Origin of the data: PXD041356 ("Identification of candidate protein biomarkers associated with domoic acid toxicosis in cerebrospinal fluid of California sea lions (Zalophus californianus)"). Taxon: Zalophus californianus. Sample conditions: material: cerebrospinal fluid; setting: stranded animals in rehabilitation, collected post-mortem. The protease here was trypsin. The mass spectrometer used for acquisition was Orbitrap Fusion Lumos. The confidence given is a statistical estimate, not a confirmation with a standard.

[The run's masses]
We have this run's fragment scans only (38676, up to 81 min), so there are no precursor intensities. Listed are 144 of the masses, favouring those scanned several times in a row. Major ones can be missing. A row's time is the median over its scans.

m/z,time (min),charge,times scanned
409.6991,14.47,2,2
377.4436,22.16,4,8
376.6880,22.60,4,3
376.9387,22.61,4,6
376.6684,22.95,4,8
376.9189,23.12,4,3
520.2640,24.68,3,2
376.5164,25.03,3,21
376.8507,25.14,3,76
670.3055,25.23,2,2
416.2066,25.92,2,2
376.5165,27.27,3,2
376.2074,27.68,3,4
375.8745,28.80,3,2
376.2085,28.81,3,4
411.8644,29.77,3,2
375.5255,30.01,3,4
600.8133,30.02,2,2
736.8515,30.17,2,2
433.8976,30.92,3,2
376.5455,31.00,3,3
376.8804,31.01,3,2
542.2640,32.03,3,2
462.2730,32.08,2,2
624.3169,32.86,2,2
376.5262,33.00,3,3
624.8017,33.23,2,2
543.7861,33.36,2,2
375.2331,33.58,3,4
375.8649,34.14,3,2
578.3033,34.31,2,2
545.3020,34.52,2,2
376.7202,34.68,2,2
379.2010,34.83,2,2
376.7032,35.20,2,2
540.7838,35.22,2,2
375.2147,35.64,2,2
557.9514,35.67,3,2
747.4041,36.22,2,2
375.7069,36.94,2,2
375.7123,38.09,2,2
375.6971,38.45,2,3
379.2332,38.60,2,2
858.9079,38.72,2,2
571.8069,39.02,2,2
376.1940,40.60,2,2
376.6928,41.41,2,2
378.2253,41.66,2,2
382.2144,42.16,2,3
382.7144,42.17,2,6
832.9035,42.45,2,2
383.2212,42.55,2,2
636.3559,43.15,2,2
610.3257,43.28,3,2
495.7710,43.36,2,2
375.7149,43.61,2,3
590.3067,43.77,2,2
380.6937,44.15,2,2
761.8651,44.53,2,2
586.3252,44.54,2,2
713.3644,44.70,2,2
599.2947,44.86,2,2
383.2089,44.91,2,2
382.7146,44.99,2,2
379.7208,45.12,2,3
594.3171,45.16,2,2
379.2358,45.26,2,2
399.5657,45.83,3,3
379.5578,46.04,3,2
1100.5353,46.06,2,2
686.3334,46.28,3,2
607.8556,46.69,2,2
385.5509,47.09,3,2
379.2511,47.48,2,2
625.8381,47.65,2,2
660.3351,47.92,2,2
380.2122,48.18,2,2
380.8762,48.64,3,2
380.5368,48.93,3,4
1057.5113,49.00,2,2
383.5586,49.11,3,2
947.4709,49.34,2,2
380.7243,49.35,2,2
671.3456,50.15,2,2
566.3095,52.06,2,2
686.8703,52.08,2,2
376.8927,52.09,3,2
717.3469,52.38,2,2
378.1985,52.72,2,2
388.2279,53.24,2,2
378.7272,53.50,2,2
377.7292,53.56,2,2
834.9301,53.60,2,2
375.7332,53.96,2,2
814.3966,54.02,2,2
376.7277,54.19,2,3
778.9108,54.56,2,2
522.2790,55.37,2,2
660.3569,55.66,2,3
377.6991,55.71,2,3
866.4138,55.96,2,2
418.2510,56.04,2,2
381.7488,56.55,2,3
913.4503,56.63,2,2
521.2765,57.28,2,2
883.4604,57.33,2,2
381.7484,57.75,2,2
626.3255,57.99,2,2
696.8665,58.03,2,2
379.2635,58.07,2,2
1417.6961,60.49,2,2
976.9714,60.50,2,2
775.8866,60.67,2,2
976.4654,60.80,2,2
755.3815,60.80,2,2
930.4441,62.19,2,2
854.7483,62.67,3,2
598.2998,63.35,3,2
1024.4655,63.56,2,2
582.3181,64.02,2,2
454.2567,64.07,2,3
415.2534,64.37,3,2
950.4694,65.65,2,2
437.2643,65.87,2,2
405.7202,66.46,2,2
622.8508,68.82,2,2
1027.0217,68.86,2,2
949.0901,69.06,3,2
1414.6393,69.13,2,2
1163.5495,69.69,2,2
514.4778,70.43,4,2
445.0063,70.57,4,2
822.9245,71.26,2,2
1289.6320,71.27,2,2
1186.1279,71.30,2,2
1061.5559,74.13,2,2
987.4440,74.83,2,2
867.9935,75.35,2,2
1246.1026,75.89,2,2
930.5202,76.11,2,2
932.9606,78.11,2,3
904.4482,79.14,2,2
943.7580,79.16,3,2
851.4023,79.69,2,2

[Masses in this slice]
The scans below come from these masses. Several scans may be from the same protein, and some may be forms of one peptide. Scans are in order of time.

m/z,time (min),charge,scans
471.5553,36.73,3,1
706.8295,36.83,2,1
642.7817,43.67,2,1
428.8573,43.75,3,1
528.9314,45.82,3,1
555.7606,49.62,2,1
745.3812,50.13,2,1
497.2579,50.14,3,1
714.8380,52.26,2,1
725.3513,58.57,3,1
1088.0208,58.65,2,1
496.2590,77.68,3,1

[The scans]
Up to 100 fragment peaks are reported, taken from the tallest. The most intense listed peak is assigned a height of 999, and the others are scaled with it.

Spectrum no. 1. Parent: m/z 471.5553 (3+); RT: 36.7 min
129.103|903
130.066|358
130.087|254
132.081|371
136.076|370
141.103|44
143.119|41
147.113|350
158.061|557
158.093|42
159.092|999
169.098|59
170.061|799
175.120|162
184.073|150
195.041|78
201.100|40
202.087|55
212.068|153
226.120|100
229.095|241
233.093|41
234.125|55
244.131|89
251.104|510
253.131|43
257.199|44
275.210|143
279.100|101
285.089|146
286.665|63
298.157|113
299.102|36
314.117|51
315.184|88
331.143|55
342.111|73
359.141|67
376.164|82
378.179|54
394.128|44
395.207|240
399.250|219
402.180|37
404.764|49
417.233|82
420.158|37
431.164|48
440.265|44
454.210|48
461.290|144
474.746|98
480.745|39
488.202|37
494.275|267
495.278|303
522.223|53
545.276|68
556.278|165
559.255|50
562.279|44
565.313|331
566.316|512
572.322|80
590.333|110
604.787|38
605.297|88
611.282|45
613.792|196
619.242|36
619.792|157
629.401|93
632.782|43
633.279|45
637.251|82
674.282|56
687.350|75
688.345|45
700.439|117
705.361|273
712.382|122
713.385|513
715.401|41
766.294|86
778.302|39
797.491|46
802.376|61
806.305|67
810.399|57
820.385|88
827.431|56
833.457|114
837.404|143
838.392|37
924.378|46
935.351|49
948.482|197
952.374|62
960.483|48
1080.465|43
Best hit: WDYDKDEWKK, probability 99%
Protein: Cytochrome c oxidase subunit 4 (LOC113935939, A0A6J2F5P8)
What each peak is:
129.10: y1-18
130.09: y1-17
136.08: Imm-Y
147.11: y1
159.09: Imm-W
257.20: y2-18
275.21: y2
286.67: y4-18^2
394.13: int. DYD
417.23: y6^2
461.29: y3
474.75: y7^2
488.20: int. DKDE
522.22: int. DYDK
556.28: y8^2
559.26: int. KDEW
572.32: y4-18
590.33: y4
604.79: y9-18^2
613.79: y9^2
687.35: y5-18
705.36: y5
806.31: b6-17
833.46: y6
924.38: a7
935.35: b7-17
948.48: y7
952.37: b7
Another precursor seems to contribute: NNFAVGYR, 2+, precursor 470.74. Ions: y1 175.12, b2 229.10, b3 376.16, y3 395.21, y4 494.28, y5 565.31, y6 712.38

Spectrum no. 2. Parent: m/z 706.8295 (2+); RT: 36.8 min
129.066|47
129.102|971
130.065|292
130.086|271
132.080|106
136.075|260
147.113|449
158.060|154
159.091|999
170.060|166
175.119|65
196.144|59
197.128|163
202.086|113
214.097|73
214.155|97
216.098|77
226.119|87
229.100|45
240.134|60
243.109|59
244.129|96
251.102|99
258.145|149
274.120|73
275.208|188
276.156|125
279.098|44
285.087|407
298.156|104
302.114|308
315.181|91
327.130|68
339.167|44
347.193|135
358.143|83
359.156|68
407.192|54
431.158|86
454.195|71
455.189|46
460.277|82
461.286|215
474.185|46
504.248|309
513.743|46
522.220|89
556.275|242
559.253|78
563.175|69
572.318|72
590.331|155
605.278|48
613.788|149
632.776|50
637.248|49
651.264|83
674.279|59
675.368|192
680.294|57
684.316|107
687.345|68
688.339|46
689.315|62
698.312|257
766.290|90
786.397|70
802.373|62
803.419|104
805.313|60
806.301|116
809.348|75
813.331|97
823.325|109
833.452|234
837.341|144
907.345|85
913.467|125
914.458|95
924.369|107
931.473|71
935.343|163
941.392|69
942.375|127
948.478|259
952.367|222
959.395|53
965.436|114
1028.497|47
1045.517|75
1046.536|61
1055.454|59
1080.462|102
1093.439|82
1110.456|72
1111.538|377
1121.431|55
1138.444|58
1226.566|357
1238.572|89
Same neutral mass as scan 1, in a different charge state and at about the same time. Shared peaks include scan 1's y1, y2, y3, y4, y6, y7, y8^2 and y9^2.
Best hit: WDYDKDEWKK, probability 99%
Protein: Cytochrome c oxidase subunit 4 (LOC113935939, A0A6J2F5P8)
What each peak is:
129.10: y1-18
130.09: y1-17
136.08: Imm-Y
147.11: y1
159.09: Imm-W
244.13: int. DK
251.10: int. DY-28
274.12: a2
275.21: y2
279.10: int. DY
302.11: b2
315.18: int. WK
359.16: int. DKD
407.19: int. YDK
431.16: int. DEW
461.29: y3
522.22: int. DYDK
556.28: y8^2
559.25: int. KDEW
572.32: y4-18
590.33: y4
605.28: y9-17^2
613.79: y9^2
687.35: y5-18
698.31: precursor-17^2
805.31: b6-18
806.30: b6-17
823.33: b6
833.45: y6
924.37: a7
935.34: b7-17
948.48: y7
952.37: b7
1110.46: a8
1111.54: y8
1138.44: b8
1226.57: y9
Another precursor seems to contribute: QLDDKDDEINQQSQLAEK, 3+, precursor 706.34. Ions: y2 276.16, y3 347.19, y4 460.28, y6 675.37, b8 959.40

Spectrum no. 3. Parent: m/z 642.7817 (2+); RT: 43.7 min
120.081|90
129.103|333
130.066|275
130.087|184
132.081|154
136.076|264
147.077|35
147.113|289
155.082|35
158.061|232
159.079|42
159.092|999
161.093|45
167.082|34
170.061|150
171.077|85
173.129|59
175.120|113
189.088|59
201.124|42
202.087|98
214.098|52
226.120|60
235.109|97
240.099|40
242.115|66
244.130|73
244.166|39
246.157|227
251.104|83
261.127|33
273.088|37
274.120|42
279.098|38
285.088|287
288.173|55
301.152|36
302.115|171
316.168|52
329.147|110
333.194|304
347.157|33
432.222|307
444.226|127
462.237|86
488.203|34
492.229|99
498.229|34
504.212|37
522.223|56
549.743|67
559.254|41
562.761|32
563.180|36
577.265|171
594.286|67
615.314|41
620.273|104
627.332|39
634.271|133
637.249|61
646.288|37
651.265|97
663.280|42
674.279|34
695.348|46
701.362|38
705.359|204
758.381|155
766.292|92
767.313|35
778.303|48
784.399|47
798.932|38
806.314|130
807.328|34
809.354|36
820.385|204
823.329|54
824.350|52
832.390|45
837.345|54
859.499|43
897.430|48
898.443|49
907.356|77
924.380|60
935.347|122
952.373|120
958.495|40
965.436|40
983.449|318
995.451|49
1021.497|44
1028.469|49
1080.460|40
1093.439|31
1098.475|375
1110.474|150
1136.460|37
Relative to scan 1, the neutral mass is about 128.10 Da lighter. The peaks in common include scan 1's b7 and y1. Moved by the same mass: scan 1's y3 to 333.19 (y2 here), y4 to 462.24 (y3 here), y5 to 577.27 (y4 here), y6 to 705.36 (y5 here), y7 to 820.39 (y6 here).
Best hit: WDYDKDEWK, probability 99%
Protein: Cytochrome c oxidase subunit 4 (LOC113935939, A0A6J2F5P8)
What each peak is:
129.10: y1-18
130.09: y1-17
136.08: Imm-Y
147.11: y1
159.09: Imm-W
244.13: int. DK
251.10: int. DY-28
274.12: a2
279.10: int. DY
302.12: b2
316.17: y2-17
333.19: y2
444.23: y3-18
462.24: y3
488.20: int. DKDE
492.23: y7^2
522.22: int. DYDK
549.74: y8^2
559.25: y4-18
577.27: y4
634.27: precursor-17^2
705.36: y5
820.39: y6
823.33: b6
924.38: a7
935.35: b7-17
952.37: b7
965.44: y7-18
983.45: y7
1080.46: y8-18
1098.48: y8

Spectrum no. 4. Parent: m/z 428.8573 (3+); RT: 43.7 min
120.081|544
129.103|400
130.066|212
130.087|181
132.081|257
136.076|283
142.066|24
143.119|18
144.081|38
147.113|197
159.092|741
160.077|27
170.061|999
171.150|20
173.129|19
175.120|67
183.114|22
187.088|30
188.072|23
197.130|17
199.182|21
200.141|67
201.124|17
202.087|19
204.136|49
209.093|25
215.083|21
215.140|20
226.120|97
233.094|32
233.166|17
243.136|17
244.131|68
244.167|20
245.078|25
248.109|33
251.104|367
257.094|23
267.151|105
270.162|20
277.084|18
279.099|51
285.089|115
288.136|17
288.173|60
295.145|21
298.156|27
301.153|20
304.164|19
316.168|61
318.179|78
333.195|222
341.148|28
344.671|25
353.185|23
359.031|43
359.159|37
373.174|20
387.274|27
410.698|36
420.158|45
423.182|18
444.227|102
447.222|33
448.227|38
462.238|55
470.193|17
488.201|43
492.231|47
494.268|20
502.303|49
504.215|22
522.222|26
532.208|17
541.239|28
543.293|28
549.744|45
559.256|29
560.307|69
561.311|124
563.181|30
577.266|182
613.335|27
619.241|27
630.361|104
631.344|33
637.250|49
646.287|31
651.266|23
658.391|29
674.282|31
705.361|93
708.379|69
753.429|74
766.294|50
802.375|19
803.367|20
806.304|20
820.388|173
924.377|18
Same neutral mass as scan 3, at another charge and at about the same time. The peaks in common include that scan's y1, y2, y3, y4, y5, y6, y7^2 and y8^2.
Best hit: WDYDKDEWK, probability 99%
Protein: Cytochrome c oxidase subunit 4 (LOC113935939, A0A6J2F5P8)
What each peak is:
129.10: y1-18
130.09: y1-17
136.08: Imm-Y
147.11: y1
159.09: Imm-W
316.17: y2-17
333.20: y2
344.67: y5-17^2
353.19: y5^2
359.16: int. DKD
373.17: int. KDE
410.70: y6^2
423.18: precursor-17^3
444.23: y3-18
462.24: y3
488.20: int. DKDE
492.23: y7^2
522.22: int. DYDK
549.74: y8^2
559.26: y4-18
577.27: y4
705.36: y5
802.38: y6-18
803.37: y6-17
806.30: b6-17
820.39: y6

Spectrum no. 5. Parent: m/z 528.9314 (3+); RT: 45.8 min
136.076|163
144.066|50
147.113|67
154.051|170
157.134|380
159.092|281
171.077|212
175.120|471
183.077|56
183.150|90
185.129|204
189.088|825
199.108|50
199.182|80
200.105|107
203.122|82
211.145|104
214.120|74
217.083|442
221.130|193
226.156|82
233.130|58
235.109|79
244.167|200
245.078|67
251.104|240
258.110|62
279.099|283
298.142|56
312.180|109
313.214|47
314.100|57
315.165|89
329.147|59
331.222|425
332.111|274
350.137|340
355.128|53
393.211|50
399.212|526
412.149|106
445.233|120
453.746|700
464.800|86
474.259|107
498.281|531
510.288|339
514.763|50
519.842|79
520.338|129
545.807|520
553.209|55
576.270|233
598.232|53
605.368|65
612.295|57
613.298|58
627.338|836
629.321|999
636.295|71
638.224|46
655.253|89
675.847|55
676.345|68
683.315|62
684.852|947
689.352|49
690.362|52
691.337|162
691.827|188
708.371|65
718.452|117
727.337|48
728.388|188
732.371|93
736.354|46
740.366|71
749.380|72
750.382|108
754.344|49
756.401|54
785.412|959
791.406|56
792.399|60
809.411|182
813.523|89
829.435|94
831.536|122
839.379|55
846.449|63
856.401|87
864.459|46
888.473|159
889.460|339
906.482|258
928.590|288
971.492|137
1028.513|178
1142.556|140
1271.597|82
Best hit: SEDYALPTYVDRR, probability 90% / LAQENGWGVMVSHR isolated at M+1, probability 5%
Protein: Cytochrome c oxidase subunit 4 (LOC113935939, A0A6J2F5P8)
What each peak is under the best match:
136.08: Imm-Y
157.13: int. AL-28
175.12: y1
183.15: int. LP-28
185.13: int. AL
189.09: a2
199.11: int. PT
211.15: int. LP
217.08: b2
235.11: int. YA
245.08: int. ED
251.10: int. DY-28
279.10: int. DY
313.21: y2-18
314.10: b3-18
331.22: y2
332.11: b3
350.14: int. DYA
445.23: y7-17^2
453.75: y7^2
510.29: y8^2
545.81: y9^2
576.27: int. PTYVD
627.34: y10^2
675.85: y11-18^2
676.35: y11-17^2
684.85: y11^2
732.37: int. PTYVDR
740.37: y12-18^2
749.38: y12^2
792.40: y6-17
888.47: y7-18
889.46: y7-17
906.48: y7

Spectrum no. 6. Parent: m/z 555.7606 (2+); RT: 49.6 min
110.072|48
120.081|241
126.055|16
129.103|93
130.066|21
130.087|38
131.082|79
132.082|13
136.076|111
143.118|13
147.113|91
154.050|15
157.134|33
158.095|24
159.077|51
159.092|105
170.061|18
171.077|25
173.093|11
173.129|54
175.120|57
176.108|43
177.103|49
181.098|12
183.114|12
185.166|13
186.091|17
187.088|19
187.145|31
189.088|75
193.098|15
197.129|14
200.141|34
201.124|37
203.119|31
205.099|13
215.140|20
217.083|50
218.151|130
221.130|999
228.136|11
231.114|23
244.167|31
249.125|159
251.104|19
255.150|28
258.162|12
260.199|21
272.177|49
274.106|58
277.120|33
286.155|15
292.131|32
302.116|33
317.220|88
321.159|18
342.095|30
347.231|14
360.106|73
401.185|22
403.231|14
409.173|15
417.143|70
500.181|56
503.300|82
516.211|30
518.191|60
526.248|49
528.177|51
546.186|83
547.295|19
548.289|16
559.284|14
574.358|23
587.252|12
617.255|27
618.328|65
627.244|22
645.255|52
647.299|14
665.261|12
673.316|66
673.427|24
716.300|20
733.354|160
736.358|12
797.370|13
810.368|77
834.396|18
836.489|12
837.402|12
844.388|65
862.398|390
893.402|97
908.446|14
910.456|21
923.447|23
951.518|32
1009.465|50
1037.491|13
Best hit: TFEDDWVAK, probability 99%
Protein: Cytochrome c oxidase subunit 4 (LOC113935939, A0A6J2F5P8)
What each peak is:
120.08: Imm-F
129.10: y1-18
130.09: y1-17
147.11: y1
159.09: Imm-W
200.14: y2-18
201.12: y2-17
218.15: y2
221.13: a2
231.11: b2-18
249.13: b2
258.16: int. WV-28
277.12: int. FE
286.16: int. WV
302.12: int. DW
317.22: y3
342.10: int. EDD-18
360.11: int. EDD
401.19: int. DWV
417.14: int. DDW
503.30: y4
516.21: int. DDWV
546.19: int. EDDW
618.33: y5
733.35: y6
844.39: y7-18
862.40: y7
1009.47: y8

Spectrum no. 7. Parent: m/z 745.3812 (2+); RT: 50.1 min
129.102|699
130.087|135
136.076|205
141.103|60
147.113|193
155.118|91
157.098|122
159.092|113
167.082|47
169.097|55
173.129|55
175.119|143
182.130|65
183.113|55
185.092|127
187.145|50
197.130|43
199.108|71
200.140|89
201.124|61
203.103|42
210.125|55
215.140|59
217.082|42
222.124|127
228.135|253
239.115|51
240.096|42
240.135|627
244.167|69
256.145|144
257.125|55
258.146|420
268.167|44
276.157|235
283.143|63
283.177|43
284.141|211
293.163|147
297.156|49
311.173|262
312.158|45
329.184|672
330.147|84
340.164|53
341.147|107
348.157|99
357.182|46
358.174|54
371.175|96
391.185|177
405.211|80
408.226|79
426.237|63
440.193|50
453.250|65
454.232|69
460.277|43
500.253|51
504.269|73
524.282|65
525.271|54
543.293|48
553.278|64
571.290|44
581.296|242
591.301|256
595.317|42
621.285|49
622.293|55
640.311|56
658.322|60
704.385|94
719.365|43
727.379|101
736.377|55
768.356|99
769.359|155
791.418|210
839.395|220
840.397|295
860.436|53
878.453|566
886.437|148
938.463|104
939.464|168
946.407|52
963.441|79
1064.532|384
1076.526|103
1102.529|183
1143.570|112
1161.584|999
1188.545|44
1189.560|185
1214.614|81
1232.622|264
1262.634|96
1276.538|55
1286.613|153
Best hit: EKAPWSSLSIDEK, probability 99%
Protein: Cytochrome c oxidase subunit 4 (LOC113935939, A0A6J2F5P8)
What each peak is:
129.10: y1-18
130.09: y1-17
141.10: int. AP-28
147.11: y1
159.09: Imm-W
169.10: int. AP
173.13: int. SL-28
183.11: int. SL-18
200.14: int. KA
201.12: int. SL
240.14: b2-18
256.15: int. PW-28
258.15: b2
276.16: y2
284.14: int. PW
311.17: b3-18
312.16: b3-17
329.18: b3
371.18: int. PWS
391.19: y3
408.23: b4-18
426.24: b4
504.27: y4
571.29: int. PWSSL
581.30: y10^2
591.30: y5
658.32: int. PWSSLS
704.39: y6
736.38: precursor-18^2
769.36: b7-17
791.42: y7
860.44: y8-18
878.45: y8
1064.53: y9
1143.57: y10-18
1161.58: y10
1214.61: b11
1232.62: y11

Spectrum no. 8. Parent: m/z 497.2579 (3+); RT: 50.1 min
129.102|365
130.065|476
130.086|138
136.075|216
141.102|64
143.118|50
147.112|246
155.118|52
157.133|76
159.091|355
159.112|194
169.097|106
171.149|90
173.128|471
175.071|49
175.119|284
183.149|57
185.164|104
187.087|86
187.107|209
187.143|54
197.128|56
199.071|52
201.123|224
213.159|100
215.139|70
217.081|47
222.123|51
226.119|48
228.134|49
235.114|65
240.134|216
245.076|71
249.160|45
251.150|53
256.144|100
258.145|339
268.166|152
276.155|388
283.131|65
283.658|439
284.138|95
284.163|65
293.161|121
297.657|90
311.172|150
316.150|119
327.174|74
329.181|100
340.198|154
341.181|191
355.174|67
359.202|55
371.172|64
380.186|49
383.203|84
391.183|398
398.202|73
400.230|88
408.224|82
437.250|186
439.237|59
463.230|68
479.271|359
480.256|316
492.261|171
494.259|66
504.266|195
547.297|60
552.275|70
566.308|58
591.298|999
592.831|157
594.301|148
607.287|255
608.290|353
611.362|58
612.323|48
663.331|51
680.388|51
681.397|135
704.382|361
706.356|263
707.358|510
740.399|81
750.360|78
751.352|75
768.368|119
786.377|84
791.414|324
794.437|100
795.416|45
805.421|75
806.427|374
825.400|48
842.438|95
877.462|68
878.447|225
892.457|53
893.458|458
Same neutral mass as scan 7, in a different charge state and at about the same time. Recurring here: that scan's y1, y2, y3, y4, y5, y6, y7 and y8.
Best hit: EKAPWSSLSIDEK, probability 99%
Protein: Cytochrome c oxidase subunit 4 (LOC113935939, A0A6J2F5P8)
What each peak is:
129.10: y1-18
130.09: y1-17
147.11: y1
159.09: Imm-W
187.09: y3-18^2
240.13: b2-18
258.15: b2
276.16: y2
297.66: b5-18^2
311.17: b3-18
316.15: int. SID
329.18: b3
355.17: int. APW
371.17: int. PWS
391.18: y3
408.22: b4-18
504.27: y4
591.30: y5
594.30: b5-18
704.38: y6
768.37: b7-18
786.38: b7
791.41: y7
878.45: y8

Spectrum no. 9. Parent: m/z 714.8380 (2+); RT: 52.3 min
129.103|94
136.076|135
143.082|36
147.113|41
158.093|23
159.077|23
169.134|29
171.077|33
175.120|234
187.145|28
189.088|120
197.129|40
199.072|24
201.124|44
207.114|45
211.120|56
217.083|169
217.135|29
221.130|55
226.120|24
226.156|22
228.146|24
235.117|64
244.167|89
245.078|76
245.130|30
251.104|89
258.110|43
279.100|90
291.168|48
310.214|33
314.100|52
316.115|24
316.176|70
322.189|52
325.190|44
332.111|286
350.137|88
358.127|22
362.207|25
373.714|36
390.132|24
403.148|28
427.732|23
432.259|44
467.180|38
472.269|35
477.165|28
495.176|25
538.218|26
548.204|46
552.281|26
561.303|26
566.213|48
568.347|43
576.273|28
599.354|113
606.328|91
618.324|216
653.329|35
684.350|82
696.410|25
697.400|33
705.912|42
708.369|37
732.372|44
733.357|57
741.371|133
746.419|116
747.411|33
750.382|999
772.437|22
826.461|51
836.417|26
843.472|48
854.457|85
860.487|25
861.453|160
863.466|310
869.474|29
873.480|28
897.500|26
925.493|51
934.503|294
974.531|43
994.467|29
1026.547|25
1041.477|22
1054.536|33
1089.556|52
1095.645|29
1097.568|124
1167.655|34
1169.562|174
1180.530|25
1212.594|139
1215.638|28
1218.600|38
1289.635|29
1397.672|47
Compared with scan 5, the neutral mass is about 156.11 Da lighter. The peaks in common include that scan's b2, b3 and y1. Shifted by that mass: that scan's y7 to 750.38 (y6 here).
Best hit: SEDYALPTYVDR, probability 99%
Protein: Cytochrome c oxidase subunit 4 (LOC113935939, A0A6J2F5P8)
What each peak is:
136.08: Imm-Y
158.09: y1-17
175.12: y1
189.09: a2
199.07: b2-18
217.08: b2
245.08: int. ED
251.10: int. DY-28
279.10: int. DY
314.10: b3-18
332.11: b3
350.14: int. DYA
467.18: a4
477.17: b4-18
495.18: b4
538.22: a5
548.20: b5-18
552.28: y4
566.21: b5
576.27: int. PTYVD
653.33: y5
732.37: y6-18
733.36: y6-17
750.38: y6
863.47: y7
934.50: y8
1097.57: y9
1212.59: y10
Another precursor seems to contribute: ARPFPDGLAEDIDKGEVSAR, 3+, precursor 715.03. Ions: b2 228.15, y4 432.26, b4 472.27, y5 561.30, y6 618.32, b6 684.35, b7 741.37, y7 746.42, b8 854.46, y8 861.45, b9 925.49, y9 974.53, b10 1054.54, y10 1089.56, b11 1169.56, y11 1218.60, y12 1289.64, b13 1397.67

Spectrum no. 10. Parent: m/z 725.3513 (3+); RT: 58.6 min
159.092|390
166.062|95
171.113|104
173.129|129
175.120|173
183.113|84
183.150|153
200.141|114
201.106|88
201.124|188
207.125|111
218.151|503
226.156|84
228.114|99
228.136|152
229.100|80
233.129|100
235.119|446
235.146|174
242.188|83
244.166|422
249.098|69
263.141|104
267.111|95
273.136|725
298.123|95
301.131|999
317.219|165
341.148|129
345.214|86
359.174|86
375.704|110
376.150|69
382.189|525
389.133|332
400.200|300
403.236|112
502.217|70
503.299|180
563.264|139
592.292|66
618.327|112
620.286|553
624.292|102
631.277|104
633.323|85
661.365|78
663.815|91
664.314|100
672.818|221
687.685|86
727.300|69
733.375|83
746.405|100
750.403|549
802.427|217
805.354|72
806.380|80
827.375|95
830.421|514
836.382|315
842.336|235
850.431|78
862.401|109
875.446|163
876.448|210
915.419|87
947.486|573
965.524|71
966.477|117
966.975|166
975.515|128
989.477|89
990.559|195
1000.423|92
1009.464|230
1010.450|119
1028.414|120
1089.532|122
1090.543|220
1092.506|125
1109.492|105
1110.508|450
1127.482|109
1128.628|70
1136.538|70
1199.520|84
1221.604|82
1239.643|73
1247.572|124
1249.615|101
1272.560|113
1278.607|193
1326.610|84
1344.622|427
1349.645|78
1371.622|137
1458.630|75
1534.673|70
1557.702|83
Against scan 6, the neutral mass is about 1063.53 Da heavier. Recurring here: that scan's y2, y3, y4, y5, y7 and y8.
Best hit: HYVYGPIPHTFEDDWVAK, probability 99%
Protein: Cytochrome c oxidase subunit 4 (LOC113935939, A0A6J2F5P8)
What each peak is:
159.09: Imm-W
171.11: int. VA
200.14: y2-18
201.12: y2-17
207.13: int. PH-28
218.15: y2
235.12: int. PH
235.15: int. YV-28
263.14: int. YV
273.14: a2
301.13: b2
317.22: y3
359.17: b6^2
382.19: b3-18
400.20: b3
503.30: y4
563.26: b4
592.29: a5
618.33: y5
620.29: b5
624.29: y10^2
663.82: y11-18^2
664.31: y11-18^2 iso1
672.82: y11^2
802.43: a7
827.38: b14-18^2
830.42: b7
836.38: b14^2
862.40: y7
1009.46: y8
1092.51: y9-18
1110.51: y9
1247.57: y10
1326.61: y11-18
1344.62: y11

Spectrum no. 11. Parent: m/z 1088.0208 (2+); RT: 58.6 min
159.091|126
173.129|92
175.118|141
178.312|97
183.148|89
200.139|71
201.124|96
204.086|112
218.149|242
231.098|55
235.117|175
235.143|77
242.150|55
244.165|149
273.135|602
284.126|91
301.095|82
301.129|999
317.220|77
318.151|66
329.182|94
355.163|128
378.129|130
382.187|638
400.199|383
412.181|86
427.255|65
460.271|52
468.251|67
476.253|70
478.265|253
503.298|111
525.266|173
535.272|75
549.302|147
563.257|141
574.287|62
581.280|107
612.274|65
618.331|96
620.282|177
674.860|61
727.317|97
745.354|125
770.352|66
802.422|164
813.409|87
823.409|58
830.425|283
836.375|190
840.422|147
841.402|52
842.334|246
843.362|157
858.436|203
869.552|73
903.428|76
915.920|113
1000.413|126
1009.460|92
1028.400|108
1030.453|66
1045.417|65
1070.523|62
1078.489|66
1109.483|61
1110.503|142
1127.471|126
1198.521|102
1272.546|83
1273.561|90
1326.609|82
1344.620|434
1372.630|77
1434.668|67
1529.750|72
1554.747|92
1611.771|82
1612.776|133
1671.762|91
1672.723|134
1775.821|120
Best hit: HYVYGPIPHTFEDDWVAK isolated at M+1, probability 99%
Protein: Cytochrome c oxidase subunit 4 (LOC113935939, A0A6J2F5P8)
What each peak is:
159.09: Imm-W
200.14: y2-18
201.12: y2-17
218.15: y2
235.12: int. PH
273.14: a2
301.13: b2
317.22: y3
382.19: b3-18
400.20: b3
503.30: y4
563.26: b4
574.29: b10-18^2
612.27: int. PHTFE
618.33: y5
620.28: b5
802.42: a7
830.43: b7
836.38: b14^2
1009.46: y8
1110.50: y9
1326.61: y11-18
1344.62: y11
1554.75: y13
1611.77: y14
1612.78: y14 iso1
1671.76: b14

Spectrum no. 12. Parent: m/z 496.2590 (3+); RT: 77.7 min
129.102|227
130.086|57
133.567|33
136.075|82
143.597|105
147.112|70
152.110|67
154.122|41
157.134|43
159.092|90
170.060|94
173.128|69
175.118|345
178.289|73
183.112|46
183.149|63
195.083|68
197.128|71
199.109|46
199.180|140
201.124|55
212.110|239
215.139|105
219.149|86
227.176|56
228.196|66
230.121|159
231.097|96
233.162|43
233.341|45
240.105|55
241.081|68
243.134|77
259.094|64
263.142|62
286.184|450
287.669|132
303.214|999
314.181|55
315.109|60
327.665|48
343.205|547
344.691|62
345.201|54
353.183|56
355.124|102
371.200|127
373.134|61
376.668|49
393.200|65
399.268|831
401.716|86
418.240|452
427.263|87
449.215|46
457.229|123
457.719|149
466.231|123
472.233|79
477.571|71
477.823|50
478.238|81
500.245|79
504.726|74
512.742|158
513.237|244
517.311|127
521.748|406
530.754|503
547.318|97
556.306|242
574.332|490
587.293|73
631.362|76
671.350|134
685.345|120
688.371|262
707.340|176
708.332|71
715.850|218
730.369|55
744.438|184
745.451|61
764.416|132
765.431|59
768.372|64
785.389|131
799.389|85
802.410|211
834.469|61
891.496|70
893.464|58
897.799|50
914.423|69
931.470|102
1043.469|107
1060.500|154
Best hit: unknown

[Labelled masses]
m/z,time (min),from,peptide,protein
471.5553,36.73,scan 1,WDYDKDEWKK,Cytochrome c oxidase subunit 4 (A0A6J2F5P8)
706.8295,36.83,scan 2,WDYDKDEWKK,Cytochrome c oxidase subunit 4 (A0A6J2F5P8)
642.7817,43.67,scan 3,WDYDKDEWK,Cytochrome c oxidase subunit 4 (A0A6J2F5P8)
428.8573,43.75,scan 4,WDYDKDEWK,Cytochrome c oxidase subunit 4 (A0A6J2F5P8)
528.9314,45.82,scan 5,SEDYALPTYVDRR,Cytochrome c oxidase subunit 4 (A0A6J2F5P8)
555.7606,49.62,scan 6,TFEDDWVAK,Cytochrome c oxidase subunit 4 (A0A6J2F5P8)
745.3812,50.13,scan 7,EKAPWSSLSIDEK,Cytochrome c oxidase subunit 4 (A0A6J2F5P8)
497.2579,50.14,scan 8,EKAPWSSLSIDEK,Cytochrome c oxidase subunit 4 (A0A6J2F5P8)
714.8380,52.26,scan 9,SEDYALPTYVDR,Cytochrome c oxidase subunit 4 (A0A6J2F5P8)
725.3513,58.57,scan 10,HYVYGPIPHTFEDDWVAK,Cytochrome c oxidase subunit 4 (A0A6J2F5P8)
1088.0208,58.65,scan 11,HYVYGPIPHTFEDDWVAK isolated at M+1,Cytochrome c oxidase subunit 4 (A0A6J2F5P8)
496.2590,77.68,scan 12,no label,-

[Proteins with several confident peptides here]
- Scans 1, 2, 3, 4, 5, 6, 7, 8, 9, 10 and 11: 7 peptides of Cytochrome c oxidase subunit 4 (LOC113935939, A0A6J2F5P8). These scans cover residues 30-42, 66-78, 123-140 and 160-169 of its 169 residues.